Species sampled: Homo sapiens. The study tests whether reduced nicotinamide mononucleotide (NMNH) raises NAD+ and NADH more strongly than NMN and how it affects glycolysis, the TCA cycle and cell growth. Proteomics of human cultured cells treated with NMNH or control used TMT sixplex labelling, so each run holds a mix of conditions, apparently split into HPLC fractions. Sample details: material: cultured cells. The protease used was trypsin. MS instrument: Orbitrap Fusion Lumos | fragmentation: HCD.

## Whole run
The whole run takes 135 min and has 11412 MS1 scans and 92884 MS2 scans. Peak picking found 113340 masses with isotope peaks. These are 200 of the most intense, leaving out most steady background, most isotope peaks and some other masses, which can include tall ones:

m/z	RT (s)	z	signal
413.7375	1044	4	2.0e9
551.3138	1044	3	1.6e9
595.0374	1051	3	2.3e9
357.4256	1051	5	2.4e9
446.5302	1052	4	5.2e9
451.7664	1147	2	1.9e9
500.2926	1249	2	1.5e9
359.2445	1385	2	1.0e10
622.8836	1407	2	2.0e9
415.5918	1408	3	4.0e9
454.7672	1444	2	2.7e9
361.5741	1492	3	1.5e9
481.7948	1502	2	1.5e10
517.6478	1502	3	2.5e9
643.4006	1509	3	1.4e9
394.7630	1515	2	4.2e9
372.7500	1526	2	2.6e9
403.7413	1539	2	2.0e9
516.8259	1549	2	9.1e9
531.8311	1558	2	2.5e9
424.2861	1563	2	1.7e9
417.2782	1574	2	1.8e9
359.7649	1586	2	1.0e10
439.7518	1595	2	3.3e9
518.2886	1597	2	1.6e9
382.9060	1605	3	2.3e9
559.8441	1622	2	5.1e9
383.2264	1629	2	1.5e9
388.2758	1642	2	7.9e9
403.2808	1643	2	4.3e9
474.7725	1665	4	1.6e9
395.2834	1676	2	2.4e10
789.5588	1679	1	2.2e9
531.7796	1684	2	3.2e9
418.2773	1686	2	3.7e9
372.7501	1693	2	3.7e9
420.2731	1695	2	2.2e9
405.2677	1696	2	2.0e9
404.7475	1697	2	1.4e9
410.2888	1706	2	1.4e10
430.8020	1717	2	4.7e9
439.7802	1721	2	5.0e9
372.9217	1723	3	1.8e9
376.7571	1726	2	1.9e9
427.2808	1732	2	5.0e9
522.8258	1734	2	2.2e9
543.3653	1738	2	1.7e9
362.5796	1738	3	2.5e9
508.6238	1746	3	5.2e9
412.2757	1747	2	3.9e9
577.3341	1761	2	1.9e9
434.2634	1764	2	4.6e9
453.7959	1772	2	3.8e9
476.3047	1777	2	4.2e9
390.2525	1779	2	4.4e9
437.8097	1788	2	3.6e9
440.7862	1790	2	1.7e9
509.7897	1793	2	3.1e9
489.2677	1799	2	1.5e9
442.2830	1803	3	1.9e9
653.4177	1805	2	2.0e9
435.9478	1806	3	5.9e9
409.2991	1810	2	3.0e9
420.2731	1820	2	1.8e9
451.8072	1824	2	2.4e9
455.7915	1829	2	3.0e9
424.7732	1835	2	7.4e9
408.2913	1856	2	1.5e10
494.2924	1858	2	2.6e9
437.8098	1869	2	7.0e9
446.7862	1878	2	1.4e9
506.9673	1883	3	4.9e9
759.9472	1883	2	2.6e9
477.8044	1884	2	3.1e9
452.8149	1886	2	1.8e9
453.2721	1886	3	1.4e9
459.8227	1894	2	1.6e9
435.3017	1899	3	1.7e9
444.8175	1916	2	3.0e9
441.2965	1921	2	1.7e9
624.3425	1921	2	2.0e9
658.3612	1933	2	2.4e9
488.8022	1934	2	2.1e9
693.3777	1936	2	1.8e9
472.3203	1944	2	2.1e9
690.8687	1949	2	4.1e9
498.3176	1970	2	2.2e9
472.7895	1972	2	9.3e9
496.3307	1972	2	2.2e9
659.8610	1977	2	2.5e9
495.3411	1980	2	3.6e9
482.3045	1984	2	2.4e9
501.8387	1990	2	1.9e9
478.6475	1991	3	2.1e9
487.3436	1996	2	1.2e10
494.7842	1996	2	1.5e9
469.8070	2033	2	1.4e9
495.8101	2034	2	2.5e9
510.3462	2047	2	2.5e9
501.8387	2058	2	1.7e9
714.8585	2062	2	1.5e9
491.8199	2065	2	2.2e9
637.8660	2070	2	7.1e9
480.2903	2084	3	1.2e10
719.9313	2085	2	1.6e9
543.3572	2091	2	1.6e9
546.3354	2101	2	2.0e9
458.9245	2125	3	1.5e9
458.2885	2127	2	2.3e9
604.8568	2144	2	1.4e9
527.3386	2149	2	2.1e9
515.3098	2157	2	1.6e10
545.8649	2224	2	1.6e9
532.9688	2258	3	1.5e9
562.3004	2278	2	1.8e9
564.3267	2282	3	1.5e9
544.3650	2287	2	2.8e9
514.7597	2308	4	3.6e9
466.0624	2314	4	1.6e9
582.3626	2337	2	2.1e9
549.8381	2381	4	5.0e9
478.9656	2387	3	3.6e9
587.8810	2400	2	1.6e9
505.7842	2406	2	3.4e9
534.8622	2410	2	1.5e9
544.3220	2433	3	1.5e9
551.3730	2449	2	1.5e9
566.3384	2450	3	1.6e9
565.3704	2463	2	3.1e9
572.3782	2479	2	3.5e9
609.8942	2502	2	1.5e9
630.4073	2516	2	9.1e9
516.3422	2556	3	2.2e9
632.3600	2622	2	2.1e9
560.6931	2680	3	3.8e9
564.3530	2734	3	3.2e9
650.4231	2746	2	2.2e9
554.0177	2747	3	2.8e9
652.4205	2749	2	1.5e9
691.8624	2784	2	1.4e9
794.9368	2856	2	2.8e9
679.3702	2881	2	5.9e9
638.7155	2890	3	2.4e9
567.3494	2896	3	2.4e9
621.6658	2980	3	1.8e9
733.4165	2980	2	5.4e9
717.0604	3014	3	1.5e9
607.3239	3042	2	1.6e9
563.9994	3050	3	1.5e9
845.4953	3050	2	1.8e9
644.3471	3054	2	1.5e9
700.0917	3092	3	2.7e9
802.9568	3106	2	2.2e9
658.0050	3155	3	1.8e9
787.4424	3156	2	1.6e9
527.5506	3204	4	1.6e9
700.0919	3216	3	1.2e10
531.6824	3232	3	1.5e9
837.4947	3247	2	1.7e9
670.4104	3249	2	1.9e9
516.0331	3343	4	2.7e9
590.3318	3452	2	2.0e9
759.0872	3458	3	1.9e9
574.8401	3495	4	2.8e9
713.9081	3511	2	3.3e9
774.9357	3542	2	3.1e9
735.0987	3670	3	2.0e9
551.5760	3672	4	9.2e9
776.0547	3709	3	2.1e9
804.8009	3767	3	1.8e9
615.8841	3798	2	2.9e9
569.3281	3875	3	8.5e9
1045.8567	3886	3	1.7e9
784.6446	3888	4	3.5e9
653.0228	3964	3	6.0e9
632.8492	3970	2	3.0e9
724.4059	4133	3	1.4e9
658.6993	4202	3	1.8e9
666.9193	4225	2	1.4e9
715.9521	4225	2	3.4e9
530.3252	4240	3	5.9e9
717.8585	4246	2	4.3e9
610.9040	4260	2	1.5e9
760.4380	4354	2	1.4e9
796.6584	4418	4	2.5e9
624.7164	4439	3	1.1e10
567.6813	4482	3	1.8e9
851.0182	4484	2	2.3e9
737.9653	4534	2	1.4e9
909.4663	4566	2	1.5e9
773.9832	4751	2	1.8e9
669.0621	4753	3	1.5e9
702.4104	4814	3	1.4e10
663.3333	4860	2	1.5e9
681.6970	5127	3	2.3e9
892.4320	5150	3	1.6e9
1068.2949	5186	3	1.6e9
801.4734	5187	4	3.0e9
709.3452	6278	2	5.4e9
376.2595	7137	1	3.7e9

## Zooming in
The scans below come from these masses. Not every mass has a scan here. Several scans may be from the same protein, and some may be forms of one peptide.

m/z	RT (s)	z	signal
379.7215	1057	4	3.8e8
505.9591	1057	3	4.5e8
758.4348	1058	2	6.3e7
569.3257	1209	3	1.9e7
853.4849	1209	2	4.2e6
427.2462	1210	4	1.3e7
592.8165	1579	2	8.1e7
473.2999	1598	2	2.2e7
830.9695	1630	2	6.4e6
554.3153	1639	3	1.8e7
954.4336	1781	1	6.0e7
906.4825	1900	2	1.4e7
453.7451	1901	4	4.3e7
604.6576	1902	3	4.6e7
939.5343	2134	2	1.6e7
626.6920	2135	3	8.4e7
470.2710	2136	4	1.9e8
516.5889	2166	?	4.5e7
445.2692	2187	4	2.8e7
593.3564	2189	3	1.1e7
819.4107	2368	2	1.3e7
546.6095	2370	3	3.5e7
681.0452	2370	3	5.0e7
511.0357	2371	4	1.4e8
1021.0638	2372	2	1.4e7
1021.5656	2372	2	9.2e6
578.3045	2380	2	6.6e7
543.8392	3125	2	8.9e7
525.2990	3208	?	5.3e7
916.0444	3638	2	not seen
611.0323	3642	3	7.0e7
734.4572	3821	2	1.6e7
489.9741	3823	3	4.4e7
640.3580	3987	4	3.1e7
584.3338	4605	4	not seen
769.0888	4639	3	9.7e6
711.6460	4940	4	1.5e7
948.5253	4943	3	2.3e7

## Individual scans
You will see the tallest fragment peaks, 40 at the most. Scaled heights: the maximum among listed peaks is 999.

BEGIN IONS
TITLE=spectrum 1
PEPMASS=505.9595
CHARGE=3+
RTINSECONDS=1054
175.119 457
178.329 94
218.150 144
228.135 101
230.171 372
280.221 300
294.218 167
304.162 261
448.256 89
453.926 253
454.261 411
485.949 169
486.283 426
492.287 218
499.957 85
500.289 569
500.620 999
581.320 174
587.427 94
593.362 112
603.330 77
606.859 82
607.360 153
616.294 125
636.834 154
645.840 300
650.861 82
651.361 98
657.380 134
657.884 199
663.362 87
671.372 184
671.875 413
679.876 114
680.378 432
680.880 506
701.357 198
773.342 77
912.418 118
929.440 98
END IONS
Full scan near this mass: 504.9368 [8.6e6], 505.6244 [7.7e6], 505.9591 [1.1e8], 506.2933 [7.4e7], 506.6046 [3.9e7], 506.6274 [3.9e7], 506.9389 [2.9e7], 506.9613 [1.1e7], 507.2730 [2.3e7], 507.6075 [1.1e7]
Suggested sequence: (tmt)-K(tmt)PGGEREER
Probability: 90%
Source protein: Nucleolar transcription factor 1 (UBTF, P17480)
Fragment ions:
175.119: y1
230.171: tag ion
294.218: b1^2
304.162: y2
499.957: precursor-18^3
500.289: precursor-17^3
500.620: precursor-17^3+i
587.427: b1
606.859: b7^2
912.418: y8-17
929.440: y8

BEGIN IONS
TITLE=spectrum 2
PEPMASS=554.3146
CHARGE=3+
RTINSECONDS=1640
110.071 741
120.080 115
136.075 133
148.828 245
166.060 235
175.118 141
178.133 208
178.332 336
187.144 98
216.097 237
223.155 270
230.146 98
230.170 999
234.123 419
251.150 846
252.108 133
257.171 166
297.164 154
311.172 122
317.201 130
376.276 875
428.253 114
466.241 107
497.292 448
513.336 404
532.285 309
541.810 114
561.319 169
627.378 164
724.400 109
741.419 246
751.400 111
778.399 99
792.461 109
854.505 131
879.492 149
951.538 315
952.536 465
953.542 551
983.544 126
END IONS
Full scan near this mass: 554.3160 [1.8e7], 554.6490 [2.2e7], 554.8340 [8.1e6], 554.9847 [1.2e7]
Suggested sequence: LHNTIVEINNHK(tmt)
Probability: 99%
Source protein: Structural maintenance of chromosomes protein 4 (SMC4, Q9NTJ3)
Fragment ions:
110.071: imm(H)
216.097: internal-NT
223.155: a2
230.170: tag ion
251.150: b2
252.108: internal-HN
257.171: y2^2
376.276: y1
428.253: internal-NTIV
466.241: b4
513.336: y2
541.810: y7^2
561.319: b5-18
627.378: y3
724.400: y4-17
741.419: y4
854.505: y5
983.544: y6

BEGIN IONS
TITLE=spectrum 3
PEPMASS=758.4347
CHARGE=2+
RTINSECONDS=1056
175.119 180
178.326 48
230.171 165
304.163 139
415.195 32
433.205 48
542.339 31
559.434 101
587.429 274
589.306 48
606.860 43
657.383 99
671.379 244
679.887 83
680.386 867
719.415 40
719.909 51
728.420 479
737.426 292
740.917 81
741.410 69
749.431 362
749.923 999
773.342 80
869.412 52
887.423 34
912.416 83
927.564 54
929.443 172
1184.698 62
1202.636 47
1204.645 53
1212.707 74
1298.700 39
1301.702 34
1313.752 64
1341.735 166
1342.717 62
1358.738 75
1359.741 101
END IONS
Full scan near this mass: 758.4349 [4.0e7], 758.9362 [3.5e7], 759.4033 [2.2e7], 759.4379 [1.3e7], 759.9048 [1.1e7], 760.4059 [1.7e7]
The same neutral mass as scan 1, at another charge and at about the same time. The peaks in common include that scan's b1, b7^2, y1, y2 and y8.
Suggested sequence: (tmt)-K(tmt)PGGEREER
Probability: 99%
Source protein: Nucleolar transcription factor 1 (UBTF, P17480)
Fragment ions:
175.119: y1
230.171: tag ion
304.163: y2
415.195: y3-18
433.205: y3
542.339: b6^2
559.434: a1
587.429: b1
589.306: y4
606.860: b7^2
671.379: b8^2
749.431: precursor-18^2
749.923: precursor-17^2
912.416: y8-17
927.564: b5
929.443: y8
1212.707: b7

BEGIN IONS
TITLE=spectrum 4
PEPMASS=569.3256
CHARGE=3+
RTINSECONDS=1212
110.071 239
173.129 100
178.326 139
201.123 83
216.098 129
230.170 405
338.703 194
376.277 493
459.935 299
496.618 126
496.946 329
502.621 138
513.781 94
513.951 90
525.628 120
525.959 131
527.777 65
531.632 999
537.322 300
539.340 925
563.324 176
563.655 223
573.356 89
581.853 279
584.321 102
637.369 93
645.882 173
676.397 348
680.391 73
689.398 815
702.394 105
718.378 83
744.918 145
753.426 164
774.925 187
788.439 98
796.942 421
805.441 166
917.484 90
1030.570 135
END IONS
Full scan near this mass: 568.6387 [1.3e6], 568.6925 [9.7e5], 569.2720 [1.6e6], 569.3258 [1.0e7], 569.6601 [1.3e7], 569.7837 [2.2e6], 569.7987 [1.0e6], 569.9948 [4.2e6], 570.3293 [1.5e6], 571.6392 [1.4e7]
Suggested sequence: ISQSQK(tmt)EHYK(tmt)
Probability: 99%
Source protein: Nucleolar transcription factor 1 (UBTF, P17480)
Fragment ions:
110.071: imm(H)
173.129: a2
201.123: b2
216.098: internal-SQ
230.170: tag ion
338.703: y3^2
376.277: y1
459.935: y7^3
502.621: y8^3
531.632: y9^3
539.340: y2
563.324: precursor-18^3
563.655: precursor-17^3
573.356: internal-SQK(tmt)
581.853: y5^2
584.321: b8^2
637.369: y6-17^2
645.882: y6^2
676.397: y3
680.391: y7-18^2
689.398: y7^2
702.394: internal-SQK(tmt)E
744.918: y8-17^2
753.426: y8^2
796.942: y9^2
805.441: y4
1030.570: b7

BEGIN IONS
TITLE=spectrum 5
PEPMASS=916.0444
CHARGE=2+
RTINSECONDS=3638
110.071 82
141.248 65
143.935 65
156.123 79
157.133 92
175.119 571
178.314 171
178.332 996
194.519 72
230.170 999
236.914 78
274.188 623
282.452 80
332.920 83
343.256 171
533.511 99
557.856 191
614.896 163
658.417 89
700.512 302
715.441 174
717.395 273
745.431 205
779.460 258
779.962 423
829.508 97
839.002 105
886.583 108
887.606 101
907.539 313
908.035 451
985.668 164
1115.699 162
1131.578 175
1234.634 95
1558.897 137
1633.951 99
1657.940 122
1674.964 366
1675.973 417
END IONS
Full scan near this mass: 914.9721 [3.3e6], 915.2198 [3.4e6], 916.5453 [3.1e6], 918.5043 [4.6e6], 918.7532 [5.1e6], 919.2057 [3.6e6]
Suggested sequence: (tmt)-LK(tmt)WVEISNEVR
Probability: 99%
Source protein: Nucleolar transcription factor 1 (UBTF, P17480)
Fragment ions:
175.119: y1
230.170: tag ion
274.188: y2
343.256: b1
557.856: b5^2
700.512: b2
717.395: y6
779.460: b9^2
779.962: b9^2+i
886.583: b3
907.539: precursor-17^2
908.035: precursor-17^2+i
985.668: b4
1131.578: y9

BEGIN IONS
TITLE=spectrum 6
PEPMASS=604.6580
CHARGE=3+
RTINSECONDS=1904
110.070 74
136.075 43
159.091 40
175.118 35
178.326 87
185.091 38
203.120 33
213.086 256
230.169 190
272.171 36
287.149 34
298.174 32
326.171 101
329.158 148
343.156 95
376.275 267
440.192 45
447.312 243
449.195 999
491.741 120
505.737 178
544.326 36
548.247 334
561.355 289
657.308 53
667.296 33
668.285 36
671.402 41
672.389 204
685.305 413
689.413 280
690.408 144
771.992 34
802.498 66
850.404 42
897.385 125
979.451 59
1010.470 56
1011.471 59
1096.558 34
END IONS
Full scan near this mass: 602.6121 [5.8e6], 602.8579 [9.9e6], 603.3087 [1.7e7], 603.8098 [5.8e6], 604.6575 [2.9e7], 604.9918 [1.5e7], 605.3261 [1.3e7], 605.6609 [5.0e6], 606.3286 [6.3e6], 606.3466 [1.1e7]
Suggested sequence: FREDHPDLIQNAK(tmt)
Probability: 99%
Source protein: Nucleolar transcription factor 1 (UBTF, P17480)
Fragment ions:
110.070: imm(H)
185.091: internal-PD-28
213.086: internal-PD
230.169: tag ion
287.149: b2-17
326.171: internal-PDL
343.156: b5^2
376.275: y1
440.192: b7-18^2
447.312: y2
449.195: b7^2
505.737: b8^2
544.326: y3-17
548.247: b4
561.355: y3
657.308: a5
667.296: b5-18
671.402: y4-18
672.389: y4-17
685.305: b5
689.413: y4
802.498: y5
897.385: b7
1010.470: b8
1011.471: b8+i

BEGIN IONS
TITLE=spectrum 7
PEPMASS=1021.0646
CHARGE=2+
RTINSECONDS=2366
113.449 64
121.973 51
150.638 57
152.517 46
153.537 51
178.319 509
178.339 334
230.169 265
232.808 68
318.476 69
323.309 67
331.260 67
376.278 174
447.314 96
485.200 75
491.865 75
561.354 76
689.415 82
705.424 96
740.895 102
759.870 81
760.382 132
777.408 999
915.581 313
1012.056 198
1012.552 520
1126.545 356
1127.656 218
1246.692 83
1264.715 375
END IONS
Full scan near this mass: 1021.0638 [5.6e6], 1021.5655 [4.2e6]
Relative to scan 6, this peptide measures about 229.16 Da heavier. The peaks in common include that scan's y1, y2, y3 and y4. Moved by the same mass: scan 6's b4 to 777.408, b7 to 1126.545.
Suggested sequence: (tmt)-FREDHPDLIQNAK(tmt)
Probability: 99%
Source protein: Nucleolar transcription factor 1 (UBTF, P17480)
Fragment ions:
230.169: tag ion
376.278: y1
447.314: y2
561.354: y3
689.415: y4
740.895: b10^2
760.382: b4-17
777.408: b4
915.581: y6
1012.056: precursor-18^2
1012.552: precursor-17^2
1126.545: b7
1127.656: y8
1246.692: y9-18
1264.715: y9

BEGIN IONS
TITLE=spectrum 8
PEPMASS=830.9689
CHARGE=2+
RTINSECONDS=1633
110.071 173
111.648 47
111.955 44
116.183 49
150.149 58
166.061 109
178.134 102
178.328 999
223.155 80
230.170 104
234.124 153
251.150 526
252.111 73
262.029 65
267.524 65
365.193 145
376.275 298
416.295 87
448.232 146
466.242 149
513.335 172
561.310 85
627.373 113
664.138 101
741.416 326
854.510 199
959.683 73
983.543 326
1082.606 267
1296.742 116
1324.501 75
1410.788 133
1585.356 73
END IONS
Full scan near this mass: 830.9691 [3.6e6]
Same neutral mass as scan 2, at another charge and at about the same time. Shared peaks include scan 2's b2, b4, y1, y2, y3, y4, y5 and y6.
Suggested sequence: LHNTIVEINNHK(tmt)
Probability: 99%
Source protein: Structural maintenance of chromosomes protein 4 (SMC4, Q9NTJ3)
Fragment ions:
110.071: imm(H)
223.155: a2
230.170: tag ion
251.150: b2
252.111: internal-HN
365.193: b3
376.275: y1
448.232: b4-18
466.242: b4
513.335: y2
561.310: b5-18
627.373: y3
741.416: y4
854.510: y5
983.543: y6
1082.606: y7
1296.742: y9
1410.788: y10

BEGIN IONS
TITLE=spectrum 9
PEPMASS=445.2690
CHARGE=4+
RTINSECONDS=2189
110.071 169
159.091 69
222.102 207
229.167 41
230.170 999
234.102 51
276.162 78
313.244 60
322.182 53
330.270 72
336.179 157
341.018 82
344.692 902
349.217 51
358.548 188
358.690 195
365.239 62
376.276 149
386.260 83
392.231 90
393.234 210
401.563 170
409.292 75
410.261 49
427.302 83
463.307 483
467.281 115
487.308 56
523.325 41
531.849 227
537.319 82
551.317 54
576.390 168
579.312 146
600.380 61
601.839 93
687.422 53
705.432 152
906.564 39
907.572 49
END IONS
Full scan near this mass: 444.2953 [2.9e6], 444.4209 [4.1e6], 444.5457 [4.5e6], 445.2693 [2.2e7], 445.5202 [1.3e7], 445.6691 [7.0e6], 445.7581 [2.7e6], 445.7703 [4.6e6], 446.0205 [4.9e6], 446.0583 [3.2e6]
Suggested sequence: (tmt)-YWHK(tmt)EISK(tmt)
Probability: 99%
Source protein: Structural maintenance of chromosomes protein 4 (SMC4, Q9NTJ3)
Fragment ions:
110.071: imm(H)
159.091: imm(W)
230.170: tag ion
358.548: b4^3
358.690: b3^2
365.239: a1
376.276: y1
393.234: b1
401.563: b5^3
463.307: y2
487.308: internal-K(tmt)E
531.849: y5^2
537.319: b4^2
551.317: a2
576.390: y3
579.312: b2
600.380: y6^2
601.839: b5^2
687.422: y4-18
705.432: y4

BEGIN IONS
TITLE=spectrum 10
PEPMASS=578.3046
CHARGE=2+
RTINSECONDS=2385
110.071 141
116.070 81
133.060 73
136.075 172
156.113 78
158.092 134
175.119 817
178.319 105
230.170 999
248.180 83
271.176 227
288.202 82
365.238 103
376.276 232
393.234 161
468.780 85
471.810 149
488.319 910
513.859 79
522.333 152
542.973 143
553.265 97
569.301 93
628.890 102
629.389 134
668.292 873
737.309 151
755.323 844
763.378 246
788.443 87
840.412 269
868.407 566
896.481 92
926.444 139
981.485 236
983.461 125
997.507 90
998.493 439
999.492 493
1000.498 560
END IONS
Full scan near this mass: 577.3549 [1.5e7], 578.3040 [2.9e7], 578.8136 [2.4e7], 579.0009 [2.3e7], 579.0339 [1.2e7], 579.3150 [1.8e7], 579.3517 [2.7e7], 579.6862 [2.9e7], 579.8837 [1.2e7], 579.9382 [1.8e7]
Suggested sequence: (tmt)-YC(cam)DSILR
Probability: 99%
Source protein: Bromodomain-containing protein 3 (BRD3, Q15059)
Fragment ions:
136.075: imm(Y)
158.092: y1-17
175.119: y1
230.170: tag ion
271.176: y2-17
288.202: y2
365.238: a1
393.234: b1
488.319: y4
553.265: b2
569.301: precursor-18^2
668.292: b3
737.309: b4-18
755.323: b4
763.378: y6
840.412: a5
868.407: b5
981.485: b6

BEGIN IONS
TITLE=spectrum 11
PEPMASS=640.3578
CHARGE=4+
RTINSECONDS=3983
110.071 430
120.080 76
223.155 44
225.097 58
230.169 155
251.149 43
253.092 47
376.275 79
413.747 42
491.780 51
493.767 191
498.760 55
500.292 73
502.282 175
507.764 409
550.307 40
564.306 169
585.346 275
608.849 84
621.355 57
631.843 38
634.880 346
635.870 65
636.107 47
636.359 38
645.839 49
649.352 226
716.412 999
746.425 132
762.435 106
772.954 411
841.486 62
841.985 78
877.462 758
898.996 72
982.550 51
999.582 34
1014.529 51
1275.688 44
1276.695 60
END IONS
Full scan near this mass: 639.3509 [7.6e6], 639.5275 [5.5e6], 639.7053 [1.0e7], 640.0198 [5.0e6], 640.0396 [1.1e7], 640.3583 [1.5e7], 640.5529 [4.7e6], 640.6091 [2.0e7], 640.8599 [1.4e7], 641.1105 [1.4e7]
Suggested sequence: (tmt)-SANFLDHLYVGIPRPSGEK(tmt)
Probability: 99%
Source protein: T-cell immunomodulatory protein (ITFG1, Q8TB96)
Fragment ions:
110.071: imm(H)
120.080: imm(F)
223.155: internal-HL-28
225.097: internal-DH-28
230.169: tag ion
251.149: internal-HL
253.092: internal-DH
376.275: y1
491.780: y7-17^2
498.760: b7-18^2
500.292: y7^2
502.282: b3
507.764: b7^2
564.306: b8^2
585.346: y9^2
621.355: a4
634.880: y10^2
636.107: precursor-17^4
636.359: precursor-17^4+i
645.839: b9^2
649.352: b4
716.412: y11^2
746.425: y5
762.435: b5
772.954: y12^2
841.486: y13^2
841.985: y13^2+i
877.462: b6
898.996: y14^2
982.550: y7-17
999.582: y7
1014.529: b7

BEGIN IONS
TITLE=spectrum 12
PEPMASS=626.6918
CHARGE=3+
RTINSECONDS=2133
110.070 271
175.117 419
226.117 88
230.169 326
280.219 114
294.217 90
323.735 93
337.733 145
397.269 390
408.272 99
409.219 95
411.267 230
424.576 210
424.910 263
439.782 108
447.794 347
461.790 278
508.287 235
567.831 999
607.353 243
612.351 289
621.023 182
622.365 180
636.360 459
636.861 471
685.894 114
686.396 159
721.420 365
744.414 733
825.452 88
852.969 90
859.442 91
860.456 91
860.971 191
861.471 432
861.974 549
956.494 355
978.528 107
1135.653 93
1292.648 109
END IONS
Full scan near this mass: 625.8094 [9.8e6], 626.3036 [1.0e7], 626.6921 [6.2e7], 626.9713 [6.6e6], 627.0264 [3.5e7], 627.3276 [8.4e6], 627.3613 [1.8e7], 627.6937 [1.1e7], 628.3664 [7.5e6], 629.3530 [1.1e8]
Suggested sequence: (tmt)-K(tmt)SFTPDHVVYAR
Probability: 99%
Source protein: Caveolae-associated protein 1 (CAVIN1, Q6NZI2)
Fragment ions:
110.070: imm(H)
175.117: y1
230.169: tag ion
294.217: b1^2
337.733: b2^2
409.219: y3
411.267: b3^2
461.790: b4^2
508.287: y4
567.831: b6^2
607.353: y5
636.360: b7^2
636.861: b7^2+i
685.894: b8^2
686.396: b8^2+i
744.414: y6
859.442: y7
956.494: y8

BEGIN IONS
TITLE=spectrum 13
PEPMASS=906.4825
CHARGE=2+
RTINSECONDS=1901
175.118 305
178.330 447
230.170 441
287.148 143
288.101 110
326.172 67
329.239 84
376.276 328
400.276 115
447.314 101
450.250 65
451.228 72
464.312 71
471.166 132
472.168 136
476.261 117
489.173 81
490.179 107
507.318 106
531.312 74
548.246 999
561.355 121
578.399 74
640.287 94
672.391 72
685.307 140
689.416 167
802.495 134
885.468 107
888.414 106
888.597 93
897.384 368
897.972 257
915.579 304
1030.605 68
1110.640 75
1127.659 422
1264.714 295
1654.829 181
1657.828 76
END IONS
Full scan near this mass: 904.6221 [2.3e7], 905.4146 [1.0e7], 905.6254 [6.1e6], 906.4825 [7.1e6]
Same neutral mass as scan 6, in a different charge state and at about the same time. Recurring here: scan 6's b4, b5, b7, y1, y2, y3, y4 and y5.
Suggested sequence: FREDHPDLIQNAK(tmt)
Probability: 99%
Source protein: Nucleolar transcription factor 1 (UBTF, P17480)
Fragment ions:
230.170: tag ion
287.148: b2-17
326.172: internal-PDL
376.276: y1
447.314: y2
548.246: b4
561.355: y3
672.391: y4-17
685.307: b5
689.416: y4
802.495: y5
897.384: b7
897.972: precursor-17^2
915.579: y6
1030.605: y7
1110.640: y8-17
1127.659: y8
1264.714: y9

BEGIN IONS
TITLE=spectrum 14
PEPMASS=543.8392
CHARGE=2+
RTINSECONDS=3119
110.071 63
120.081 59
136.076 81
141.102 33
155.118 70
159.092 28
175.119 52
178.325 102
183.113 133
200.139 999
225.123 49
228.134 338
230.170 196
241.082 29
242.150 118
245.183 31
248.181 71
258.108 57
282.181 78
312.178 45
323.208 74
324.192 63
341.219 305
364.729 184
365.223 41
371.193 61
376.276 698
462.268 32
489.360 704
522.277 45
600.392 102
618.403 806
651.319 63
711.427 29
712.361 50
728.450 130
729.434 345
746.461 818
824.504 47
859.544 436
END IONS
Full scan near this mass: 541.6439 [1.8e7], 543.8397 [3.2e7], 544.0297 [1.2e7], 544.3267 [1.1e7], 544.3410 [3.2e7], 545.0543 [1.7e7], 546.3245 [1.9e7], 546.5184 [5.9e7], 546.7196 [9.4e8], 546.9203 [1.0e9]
Suggested sequence: NLLQELK(tmt)
Probability: 99%
Source protein: Structural maintenance of chromosomes protein 4 (SMC4, Q9NTJ3)
Fragment ions:
200.139: a2
228.134: b2
230.170: tag ion
242.150: internal-LQ
258.108: internal-QE
323.208: b3-18
324.192: b3-17
341.219: b3
364.729: y4-18^2
365.223: y4-17^2
371.193: internal-LQE
376.276: y1
489.360: y2
600.392: y3-18
618.403: y3
728.450: y4-18
729.434: y4-17
746.461: y4
859.544: y5

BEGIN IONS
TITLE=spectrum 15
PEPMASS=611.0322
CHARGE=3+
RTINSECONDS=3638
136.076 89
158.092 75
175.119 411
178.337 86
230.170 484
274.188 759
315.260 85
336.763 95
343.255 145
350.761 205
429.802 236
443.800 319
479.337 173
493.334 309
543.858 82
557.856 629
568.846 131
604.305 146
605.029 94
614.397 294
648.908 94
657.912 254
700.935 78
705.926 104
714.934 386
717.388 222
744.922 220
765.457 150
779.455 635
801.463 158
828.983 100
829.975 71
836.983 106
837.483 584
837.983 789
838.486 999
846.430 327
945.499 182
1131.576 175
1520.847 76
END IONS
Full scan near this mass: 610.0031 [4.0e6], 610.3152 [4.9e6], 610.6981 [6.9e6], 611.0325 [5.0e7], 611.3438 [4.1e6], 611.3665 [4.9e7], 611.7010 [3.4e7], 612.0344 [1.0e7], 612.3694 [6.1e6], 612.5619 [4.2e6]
Same neutral mass as scan 5, at another charge and at about the same time. Shared peaks include scan 5's b1, b5^2, b9^2, y1, y2, y6 and y9.
Suggested sequence: (tmt)-LK(tmt)WVEISNEVR
Probability: 99%
Source protein: Nucleolar transcription factor 1 (UBTF, P17480)
Fragment ions:
158.092: y1-17
175.119: y1
230.170: tag ion
274.188: y2
315.260: a1
343.255: b1
350.761: b2^2
443.800: b3^2
493.334: b4^2
557.856: b5^2
604.305: y5
605.029: precursor-18^3
614.397: b6^2
648.908: b7-18^2
657.912: b7^2
705.926: b8-18^2
714.934: b8^2
717.388: y6
744.922: y10^2
779.455: b9^2
828.983: b10^2
846.430: y7
945.499: y8
1131.576: y9

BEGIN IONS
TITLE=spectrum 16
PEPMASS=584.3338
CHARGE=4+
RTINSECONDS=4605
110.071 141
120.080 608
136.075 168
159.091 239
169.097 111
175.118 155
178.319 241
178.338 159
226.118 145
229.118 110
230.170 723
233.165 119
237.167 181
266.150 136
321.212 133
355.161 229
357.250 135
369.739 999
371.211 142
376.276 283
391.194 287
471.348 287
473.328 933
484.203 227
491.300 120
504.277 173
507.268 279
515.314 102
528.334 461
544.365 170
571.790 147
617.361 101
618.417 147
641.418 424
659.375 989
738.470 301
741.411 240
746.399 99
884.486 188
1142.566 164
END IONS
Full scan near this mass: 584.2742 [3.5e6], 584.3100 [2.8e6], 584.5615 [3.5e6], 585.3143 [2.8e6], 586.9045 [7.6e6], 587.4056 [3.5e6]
Suggested sequence: (tmt)-VAQMPQEEVELLPPAPK(tmt)
Probability: 99%
Source protein: Bromodomain-containing protein 3 (BRD3, Q15059)
Fragment ions:
169.097: internal-PA
226.118: internal-PQ
229.118: internal-EV
230.170: tag ion
237.167: y2^2
266.150: internal-PPA
321.212: y4^2
355.161: internal-PQE
369.739: y5^2
376.276: y1
473.328: y2
484.203: internal-PQEE
528.334: b3
544.365: y3
641.418: y4
659.375: b4
738.470: y5
884.486: b6
1142.566: b8

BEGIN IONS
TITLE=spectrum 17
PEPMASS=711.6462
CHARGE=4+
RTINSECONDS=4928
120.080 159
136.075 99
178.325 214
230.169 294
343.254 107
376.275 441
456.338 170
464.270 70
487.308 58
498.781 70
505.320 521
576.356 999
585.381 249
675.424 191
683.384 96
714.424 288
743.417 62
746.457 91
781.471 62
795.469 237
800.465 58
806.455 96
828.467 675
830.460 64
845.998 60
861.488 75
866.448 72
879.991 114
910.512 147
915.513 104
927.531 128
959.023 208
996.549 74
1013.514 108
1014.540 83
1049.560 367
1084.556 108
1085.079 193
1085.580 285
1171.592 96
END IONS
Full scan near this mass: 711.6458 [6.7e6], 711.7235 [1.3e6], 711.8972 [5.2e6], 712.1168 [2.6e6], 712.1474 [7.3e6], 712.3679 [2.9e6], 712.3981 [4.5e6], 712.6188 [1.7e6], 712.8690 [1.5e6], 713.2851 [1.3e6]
Suggested sequence: (tmt)-LLEENVSAFK(tmt)TEYDAVAEK(tmt)
Probability: 99%
Source protein: Structural maintenance of chromosomes protein 4 (SMC4, Q9NTJ3)
Fragment ions:
120.080: imm(F)
136.075: imm(Y)
230.169: tag ion
343.254: b1
376.275: y1
456.338: b2
487.308: y2-18
505.320: y2
576.356: y3
585.381: b3
675.424: y4
714.424: b4
746.457: y5
795.469: b10^2
806.455: y10^2
828.467: b5
845.998: b11^2
861.488: y6
879.991: y11^2
910.512: b12^2
915.513: y12^2
927.531: b6
959.023: y13^2
996.549: b7-18
1049.560: b14^2
1085.079: b15^2
1085.580: b15^2+i

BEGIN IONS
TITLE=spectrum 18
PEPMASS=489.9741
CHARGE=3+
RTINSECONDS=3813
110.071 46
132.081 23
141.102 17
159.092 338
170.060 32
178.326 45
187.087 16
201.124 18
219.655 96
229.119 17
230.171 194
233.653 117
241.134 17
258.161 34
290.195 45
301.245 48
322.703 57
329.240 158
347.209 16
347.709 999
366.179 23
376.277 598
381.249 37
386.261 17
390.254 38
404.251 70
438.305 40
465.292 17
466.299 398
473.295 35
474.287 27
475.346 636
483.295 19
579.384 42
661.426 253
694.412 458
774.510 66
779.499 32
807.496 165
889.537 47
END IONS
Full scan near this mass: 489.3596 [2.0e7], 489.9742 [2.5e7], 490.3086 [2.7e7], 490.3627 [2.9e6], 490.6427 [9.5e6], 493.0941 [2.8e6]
Suggested sequence: (tmt)-VHLDLWVK(tmt)
Probability: 99%
Source protein: Nucleolar transcription factor 1 (UBTF, P17480)
Fragment ions:
110.071: imm(H)
159.092: imm(W)
201.124: internal-LD-28
229.119: internal-LD
230.171: tag ion
233.653: b2^2
290.195: b3^2
301.245: a1
322.703: y3-17^2
329.240: b1
347.709: b4^2
366.179: internal-HLD
376.277: y1
404.251: b5^2
438.305: a2
466.299: b2
475.346: y2
579.384: b3
661.426: y3
694.412: b4
774.510: y4
779.499: a5
807.496: b5
889.537: y5

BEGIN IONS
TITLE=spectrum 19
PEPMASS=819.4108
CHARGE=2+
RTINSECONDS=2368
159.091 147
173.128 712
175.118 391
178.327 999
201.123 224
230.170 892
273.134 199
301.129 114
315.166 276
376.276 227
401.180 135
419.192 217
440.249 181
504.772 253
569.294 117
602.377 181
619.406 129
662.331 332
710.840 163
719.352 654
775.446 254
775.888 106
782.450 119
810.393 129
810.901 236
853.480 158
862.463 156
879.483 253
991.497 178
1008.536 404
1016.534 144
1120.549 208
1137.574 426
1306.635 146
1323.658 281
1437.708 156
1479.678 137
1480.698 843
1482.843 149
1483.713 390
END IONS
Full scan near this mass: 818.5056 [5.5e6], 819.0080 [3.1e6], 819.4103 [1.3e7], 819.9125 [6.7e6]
Suggested sequence: SLNWEEMEK(tmt)SR
Probability: 99%
Source protein: Proteasome assembly chaperone 2 (PSMG2, Q969U7)
Fragment ions:
159.091: imm(W)
173.128: a2
175.118: y1
201.123: b2
230.170: tag ion
273.134: internal-NW-28
301.129: internal-NW
315.166: b3
440.249: y5^2
504.772: y6^2
569.294: y7^2
602.377: y3-17
619.406: y3
662.331: y8^2
710.840: y9-17^2
719.352: y9^2
775.888: y10^2
810.393: precursor-18^2
810.901: precursor-17^2
862.463: y5-17
879.483: y5
991.497: y6-17
1008.536: y6
1120.549: y7-17
1137.574: y7
1306.635: y8-17
1323.658: y8
1437.708: y9

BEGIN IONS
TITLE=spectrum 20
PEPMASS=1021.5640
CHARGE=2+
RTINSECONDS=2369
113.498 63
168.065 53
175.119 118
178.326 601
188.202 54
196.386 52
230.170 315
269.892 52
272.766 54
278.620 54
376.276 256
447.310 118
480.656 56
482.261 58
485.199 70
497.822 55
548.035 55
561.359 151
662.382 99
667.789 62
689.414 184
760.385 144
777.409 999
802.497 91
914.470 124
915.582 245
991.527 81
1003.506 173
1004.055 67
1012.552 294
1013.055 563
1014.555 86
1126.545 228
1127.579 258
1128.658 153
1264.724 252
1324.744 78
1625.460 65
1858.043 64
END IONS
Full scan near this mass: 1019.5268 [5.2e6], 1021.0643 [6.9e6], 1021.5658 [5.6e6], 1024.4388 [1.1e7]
Suggested sequence: (tmt)-FREDHPDLIQNAK(tmt) with an M+1 precursor
Probability: 99%
Source protein: Nucleolar transcription factor 1 (UBTF, P17480)
Fragment ions:
230.170: tag ion
376.276: y1
447.310: y2
561.359: y3
662.382: b3
689.414: y4
760.385: b4-17
777.409: b4
802.497: y5
914.470: b5
915.582: y6
1012.552: precursor-17^2
1013.055: precursor-17^2+i
1126.545: b7
1264.724: y9

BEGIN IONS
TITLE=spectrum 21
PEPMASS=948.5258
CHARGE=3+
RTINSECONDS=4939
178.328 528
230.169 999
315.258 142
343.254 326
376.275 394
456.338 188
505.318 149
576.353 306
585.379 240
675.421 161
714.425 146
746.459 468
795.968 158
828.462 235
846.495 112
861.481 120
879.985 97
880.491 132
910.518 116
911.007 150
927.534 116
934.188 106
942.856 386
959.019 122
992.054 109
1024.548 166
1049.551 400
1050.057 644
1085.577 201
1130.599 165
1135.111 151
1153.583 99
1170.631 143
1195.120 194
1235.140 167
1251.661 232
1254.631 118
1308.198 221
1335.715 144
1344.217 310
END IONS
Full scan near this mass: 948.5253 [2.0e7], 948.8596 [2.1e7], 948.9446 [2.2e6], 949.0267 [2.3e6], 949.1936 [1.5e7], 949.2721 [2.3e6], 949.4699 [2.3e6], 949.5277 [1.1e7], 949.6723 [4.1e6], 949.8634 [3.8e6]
The same neutral mass as scan 17, at another charge and at about the same time. The peaks in common include that scan's y1, y2, y3, y4, y5, y6, y11^2 and y13^2.
Suggested sequence: (tmt)-LLEENVSAFK(tmt)TEYDAVAEK(tmt)
Probability: 99%
Source protein: Structural maintenance of chromosomes protein 4 (SMC4, Q9NTJ3)
Fragment ions:
230.169: tag ion
315.258: a1
343.254: b1
376.275: y1
456.338: b2
505.318: y2
576.353: y3
585.379: b3
675.421: y4
714.425: b4
746.459: y5
828.462: b5
861.481: y6
879.985: y11^2
880.491: y11^2+i
910.518: b12^2
927.534: b6
942.856: precursor-17^3
959.019: y13^2
992.054: b13^2
1024.548: y7
1049.551: b14^2
1050.057: b14^2+i
1153.583: y8
1254.631: y9

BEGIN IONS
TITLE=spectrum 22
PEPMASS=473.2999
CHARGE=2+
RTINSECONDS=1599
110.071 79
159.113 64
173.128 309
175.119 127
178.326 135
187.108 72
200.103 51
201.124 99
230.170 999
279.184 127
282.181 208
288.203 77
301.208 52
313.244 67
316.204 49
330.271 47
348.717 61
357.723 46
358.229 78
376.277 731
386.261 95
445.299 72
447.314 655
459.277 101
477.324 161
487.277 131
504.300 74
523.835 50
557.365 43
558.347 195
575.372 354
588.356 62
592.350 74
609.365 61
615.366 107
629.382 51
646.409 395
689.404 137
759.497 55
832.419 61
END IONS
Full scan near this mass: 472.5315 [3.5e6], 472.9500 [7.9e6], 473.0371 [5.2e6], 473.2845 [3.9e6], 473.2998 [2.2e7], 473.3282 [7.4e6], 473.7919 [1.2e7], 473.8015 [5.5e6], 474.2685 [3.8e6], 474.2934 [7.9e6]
Suggested sequence: VSLAQAK(tmt)
Probability: 99%
Source protein: WASH complex subunit 1 (WASHC1, A8K0Z3) (or a close relative)
Fragment ions:
159.113: a2
173.128: internal-SL-28
187.108: b2
200.103: internal-AQ
201.124: internal-SL
230.170: tag ion
282.181: b3-18
376.277: y1
447.314: y2
557.365: y3-18
558.347: y3-17
575.372: y3
629.382: y4-17
646.409: y4
759.497: y5

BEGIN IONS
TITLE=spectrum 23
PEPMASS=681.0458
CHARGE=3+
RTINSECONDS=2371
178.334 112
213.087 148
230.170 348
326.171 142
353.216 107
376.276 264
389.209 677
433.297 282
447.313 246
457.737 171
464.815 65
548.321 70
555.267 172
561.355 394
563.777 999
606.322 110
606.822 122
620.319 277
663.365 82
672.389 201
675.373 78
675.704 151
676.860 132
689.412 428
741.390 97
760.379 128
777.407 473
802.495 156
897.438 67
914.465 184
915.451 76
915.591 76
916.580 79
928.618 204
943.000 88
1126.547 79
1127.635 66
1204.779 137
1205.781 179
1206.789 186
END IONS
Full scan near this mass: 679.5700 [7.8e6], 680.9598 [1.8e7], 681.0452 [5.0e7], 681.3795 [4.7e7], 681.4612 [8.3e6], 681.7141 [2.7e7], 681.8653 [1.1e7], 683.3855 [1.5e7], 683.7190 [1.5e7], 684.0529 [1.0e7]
Same neutral mass as scan 7, in a different charge state and at about the same time. The peaks in common include scan 7's b4, b7, y1, y2, y3, y4 and y6.
Suggested sequence: (tmt)-FREDHPDLIQNAK(tmt)
Probability: 99%
Source protein: Nucleolar transcription factor 1 (UBTF, P17480)
Fragment ions:
213.087: internal-PD
230.170: tag ion
326.171: internal-PDL
376.276: y1
389.209: b4^2
447.313: y2
457.737: b5^2
555.267: b7-17^2
561.355: y3
563.777: b7^2
620.319: b8^2
672.389: y4-17
675.373: precursor-17^3
675.704: precursor-17^3+i
676.860: b9^2
689.412: y4
760.379: b4-17
777.407: b4
802.495: y5
897.438: b5-17
914.465: b5
915.591: y6
1126.547: b7

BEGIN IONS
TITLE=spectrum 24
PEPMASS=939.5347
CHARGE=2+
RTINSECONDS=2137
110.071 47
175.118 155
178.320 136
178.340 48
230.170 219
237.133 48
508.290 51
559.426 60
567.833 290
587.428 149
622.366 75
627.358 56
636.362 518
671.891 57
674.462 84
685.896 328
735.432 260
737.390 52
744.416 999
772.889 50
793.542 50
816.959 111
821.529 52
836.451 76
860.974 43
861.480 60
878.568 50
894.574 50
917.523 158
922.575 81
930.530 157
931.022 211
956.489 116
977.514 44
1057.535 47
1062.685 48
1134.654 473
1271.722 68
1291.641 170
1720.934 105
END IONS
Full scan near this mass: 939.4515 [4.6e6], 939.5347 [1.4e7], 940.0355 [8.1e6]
The same neutral mass as scan 12, in a different charge state and at about the same time. Shared peaks include scan 12's b6^2, b7^2, b8^2, y1, y4, y6 and y8.
Suggested sequence: (tmt)-K(tmt)SFTPDHVVYAR
Probability: 99%
Source protein: Caveolae-associated protein 1 (CAVIN1, Q6NZI2)
Fragment ions:
110.071: imm(H)
175.118: y1
230.170: tag ion
237.133: internal-HV
508.290: y4
559.426: a1
567.833: b6^2
587.428: b1
627.358: b7-18^2
636.362: b7^2
674.462: b2
685.896: b8^2
735.432: b9^2
744.416: y6
793.542: a3
816.959: b10^2
821.529: b3
922.575: b4
930.530: precursor-18^2
931.022: precursor-17^2
956.489: y8
1057.535: y9
1134.654: b6
1271.722: b7
1291.641: y11

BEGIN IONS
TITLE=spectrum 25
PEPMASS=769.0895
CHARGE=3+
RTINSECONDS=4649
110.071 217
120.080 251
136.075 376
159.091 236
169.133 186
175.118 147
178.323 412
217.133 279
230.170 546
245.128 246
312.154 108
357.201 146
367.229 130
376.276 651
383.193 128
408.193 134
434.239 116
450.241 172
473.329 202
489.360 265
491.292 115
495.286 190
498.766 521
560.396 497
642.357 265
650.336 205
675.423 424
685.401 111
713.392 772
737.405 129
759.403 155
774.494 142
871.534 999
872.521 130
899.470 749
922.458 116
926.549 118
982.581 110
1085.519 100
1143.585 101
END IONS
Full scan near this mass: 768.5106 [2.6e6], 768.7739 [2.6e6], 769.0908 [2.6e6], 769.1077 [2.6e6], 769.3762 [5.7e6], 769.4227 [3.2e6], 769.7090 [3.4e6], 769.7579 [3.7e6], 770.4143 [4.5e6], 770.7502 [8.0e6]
Suggested sequence: (tmt)-HQFAWPFYQPVDAIK(tmt)
Probability: 99%
Source protein: Bromodomain-containing protein 3 (BRD3, Q15059)
Fragment ions:
110.071: imm(H)
120.080: imm(F)
136.075: imm(Y)
159.091: imm(W)
217.133: internal-PF-28
230.170: tag ion
245.128: internal-PF
312.154: internal-PVD
357.201: b4^2
367.229: b1
376.276: y1
383.193: internal-PVDA
408.193: internal-PFY
450.241: b5^2
489.360: y2
495.286: b2
498.766: b6^2
560.396: y3
642.357: b3
675.423: y4
685.401: a4
713.392: b4
774.494: y5
899.470: b5
982.581: y7-17
1143.585: b7

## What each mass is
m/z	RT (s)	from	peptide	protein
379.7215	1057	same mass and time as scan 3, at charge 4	(tmt)-K(tmt)PGGEREER	UBTF
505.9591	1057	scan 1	(tmt)-K(tmt)PGGEREER	UBTF
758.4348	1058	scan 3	(tmt)-K(tmt)PGGEREER	UBTF
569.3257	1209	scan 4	ISQSQK(tmt)EHYK(tmt)	UBTF
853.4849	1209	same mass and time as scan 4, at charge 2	ISQSQK(tmt)EHYK(tmt)	UBTF
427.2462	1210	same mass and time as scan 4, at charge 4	ISQSQK(tmt)EHYK(tmt)	UBTF
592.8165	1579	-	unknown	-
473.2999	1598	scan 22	VSLAQAK(tmt)	WASHC1 (or a close relative)
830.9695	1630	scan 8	LHNTIVEINNHK(tmt)	SMC4
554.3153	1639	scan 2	LHNTIVEINNHK(tmt)	SMC4
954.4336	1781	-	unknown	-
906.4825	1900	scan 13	FREDHPDLIQNAK(tmt)	UBTF
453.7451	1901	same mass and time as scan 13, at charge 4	FREDHPDLIQNAK(tmt)	UBTF
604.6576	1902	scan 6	FREDHPDLIQNAK(tmt)	UBTF
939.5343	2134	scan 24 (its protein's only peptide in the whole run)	(tmt)-K(tmt)SFTPDHVVYAR	CAVIN1 (rests on one peptide)
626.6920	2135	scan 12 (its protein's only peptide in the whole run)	(tmt)-K(tmt)SFTPDHVVYAR	CAVIN1 (rests on one peptide)
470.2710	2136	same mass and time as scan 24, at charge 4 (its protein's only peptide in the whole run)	(tmt)-K(tmt)SFTPDHVVYAR	CAVIN1 (rests on one peptide)
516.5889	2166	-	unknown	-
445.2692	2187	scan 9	(tmt)-YWHK(tmt)EISK(tmt)	SMC4
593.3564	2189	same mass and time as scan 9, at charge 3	(tmt)-YWHK(tmt)EISK(tmt)	SMC4
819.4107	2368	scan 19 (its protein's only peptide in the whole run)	SLNWEEMEK(tmt)SR	PSMG2 (rests on one peptide)
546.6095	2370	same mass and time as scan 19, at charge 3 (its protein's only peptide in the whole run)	SLNWEEMEK(tmt)SR	PSMG2 (rests on one peptide)
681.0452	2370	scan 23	(tmt)-FREDHPDLIQNAK(tmt)	UBTF
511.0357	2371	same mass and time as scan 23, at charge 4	(tmt)-FREDHPDLIQNAK(tmt)	UBTF
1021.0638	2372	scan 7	(tmt)-FREDHPDLIQNAK(tmt)	UBTF
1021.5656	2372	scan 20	(tmt)-FREDHPDLIQNAK(tmt) with an M+1 precursor	UBTF
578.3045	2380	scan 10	(tmt)-YC(cam)DSILR	BRD3
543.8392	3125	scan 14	NLLQELK(tmt)	SMC4
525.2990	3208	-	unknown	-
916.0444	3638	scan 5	(tmt)-LK(tmt)WVEISNEVR	UBTF
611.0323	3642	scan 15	(tmt)-LK(tmt)WVEISNEVR	UBTF
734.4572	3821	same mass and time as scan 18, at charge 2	(tmt)-VHLDLWVK(tmt)	UBTF
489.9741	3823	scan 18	(tmt)-VHLDLWVK(tmt)	UBTF
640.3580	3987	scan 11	(tmt)-SANFLDHLYVGIPRPSGEK(tmt)	ITFG1
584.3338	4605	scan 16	(tmt)-VAQMPQEEVELLPPAPK(tmt)	BRD3
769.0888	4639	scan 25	(tmt)-HQFAWPFYQPVDAIK(tmt)	BRD3
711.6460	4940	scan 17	(tmt)-LLEENVSAFK(tmt)TEYDAVAEK(tmt)	SMC4
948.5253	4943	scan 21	(tmt)-LLEENVSAFK(tmt)TEYDAVAEK(tmt)	SMC4

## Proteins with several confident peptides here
- Scans 1, 3, 4, 5, 6, 7, 13, 15, 18, 20 and 23: 5 peptides of Nucleolar transcription factor 1 (UBTF, P17480). These scans cover residues 70-80, 179-191, 470-478, 607-616 and 628-635 of its 764 residues.
- Scans 2, 8, 9, 14, 17 and 21: 4 peptides of Structural maintenance of chromosomes protein 4 (SMC4, Q9NTJ3). These scans cover residues 858-876, 887-898, 992-998 and 1034-1041 of its 1288 residues.
- Scans 10, 16 and 25: 3 peptides of Bromodomain-containing protein 3 (BRD3, Q15059). These scans cover residues 53-67, 137-153 and 314-320 of its 726 residues.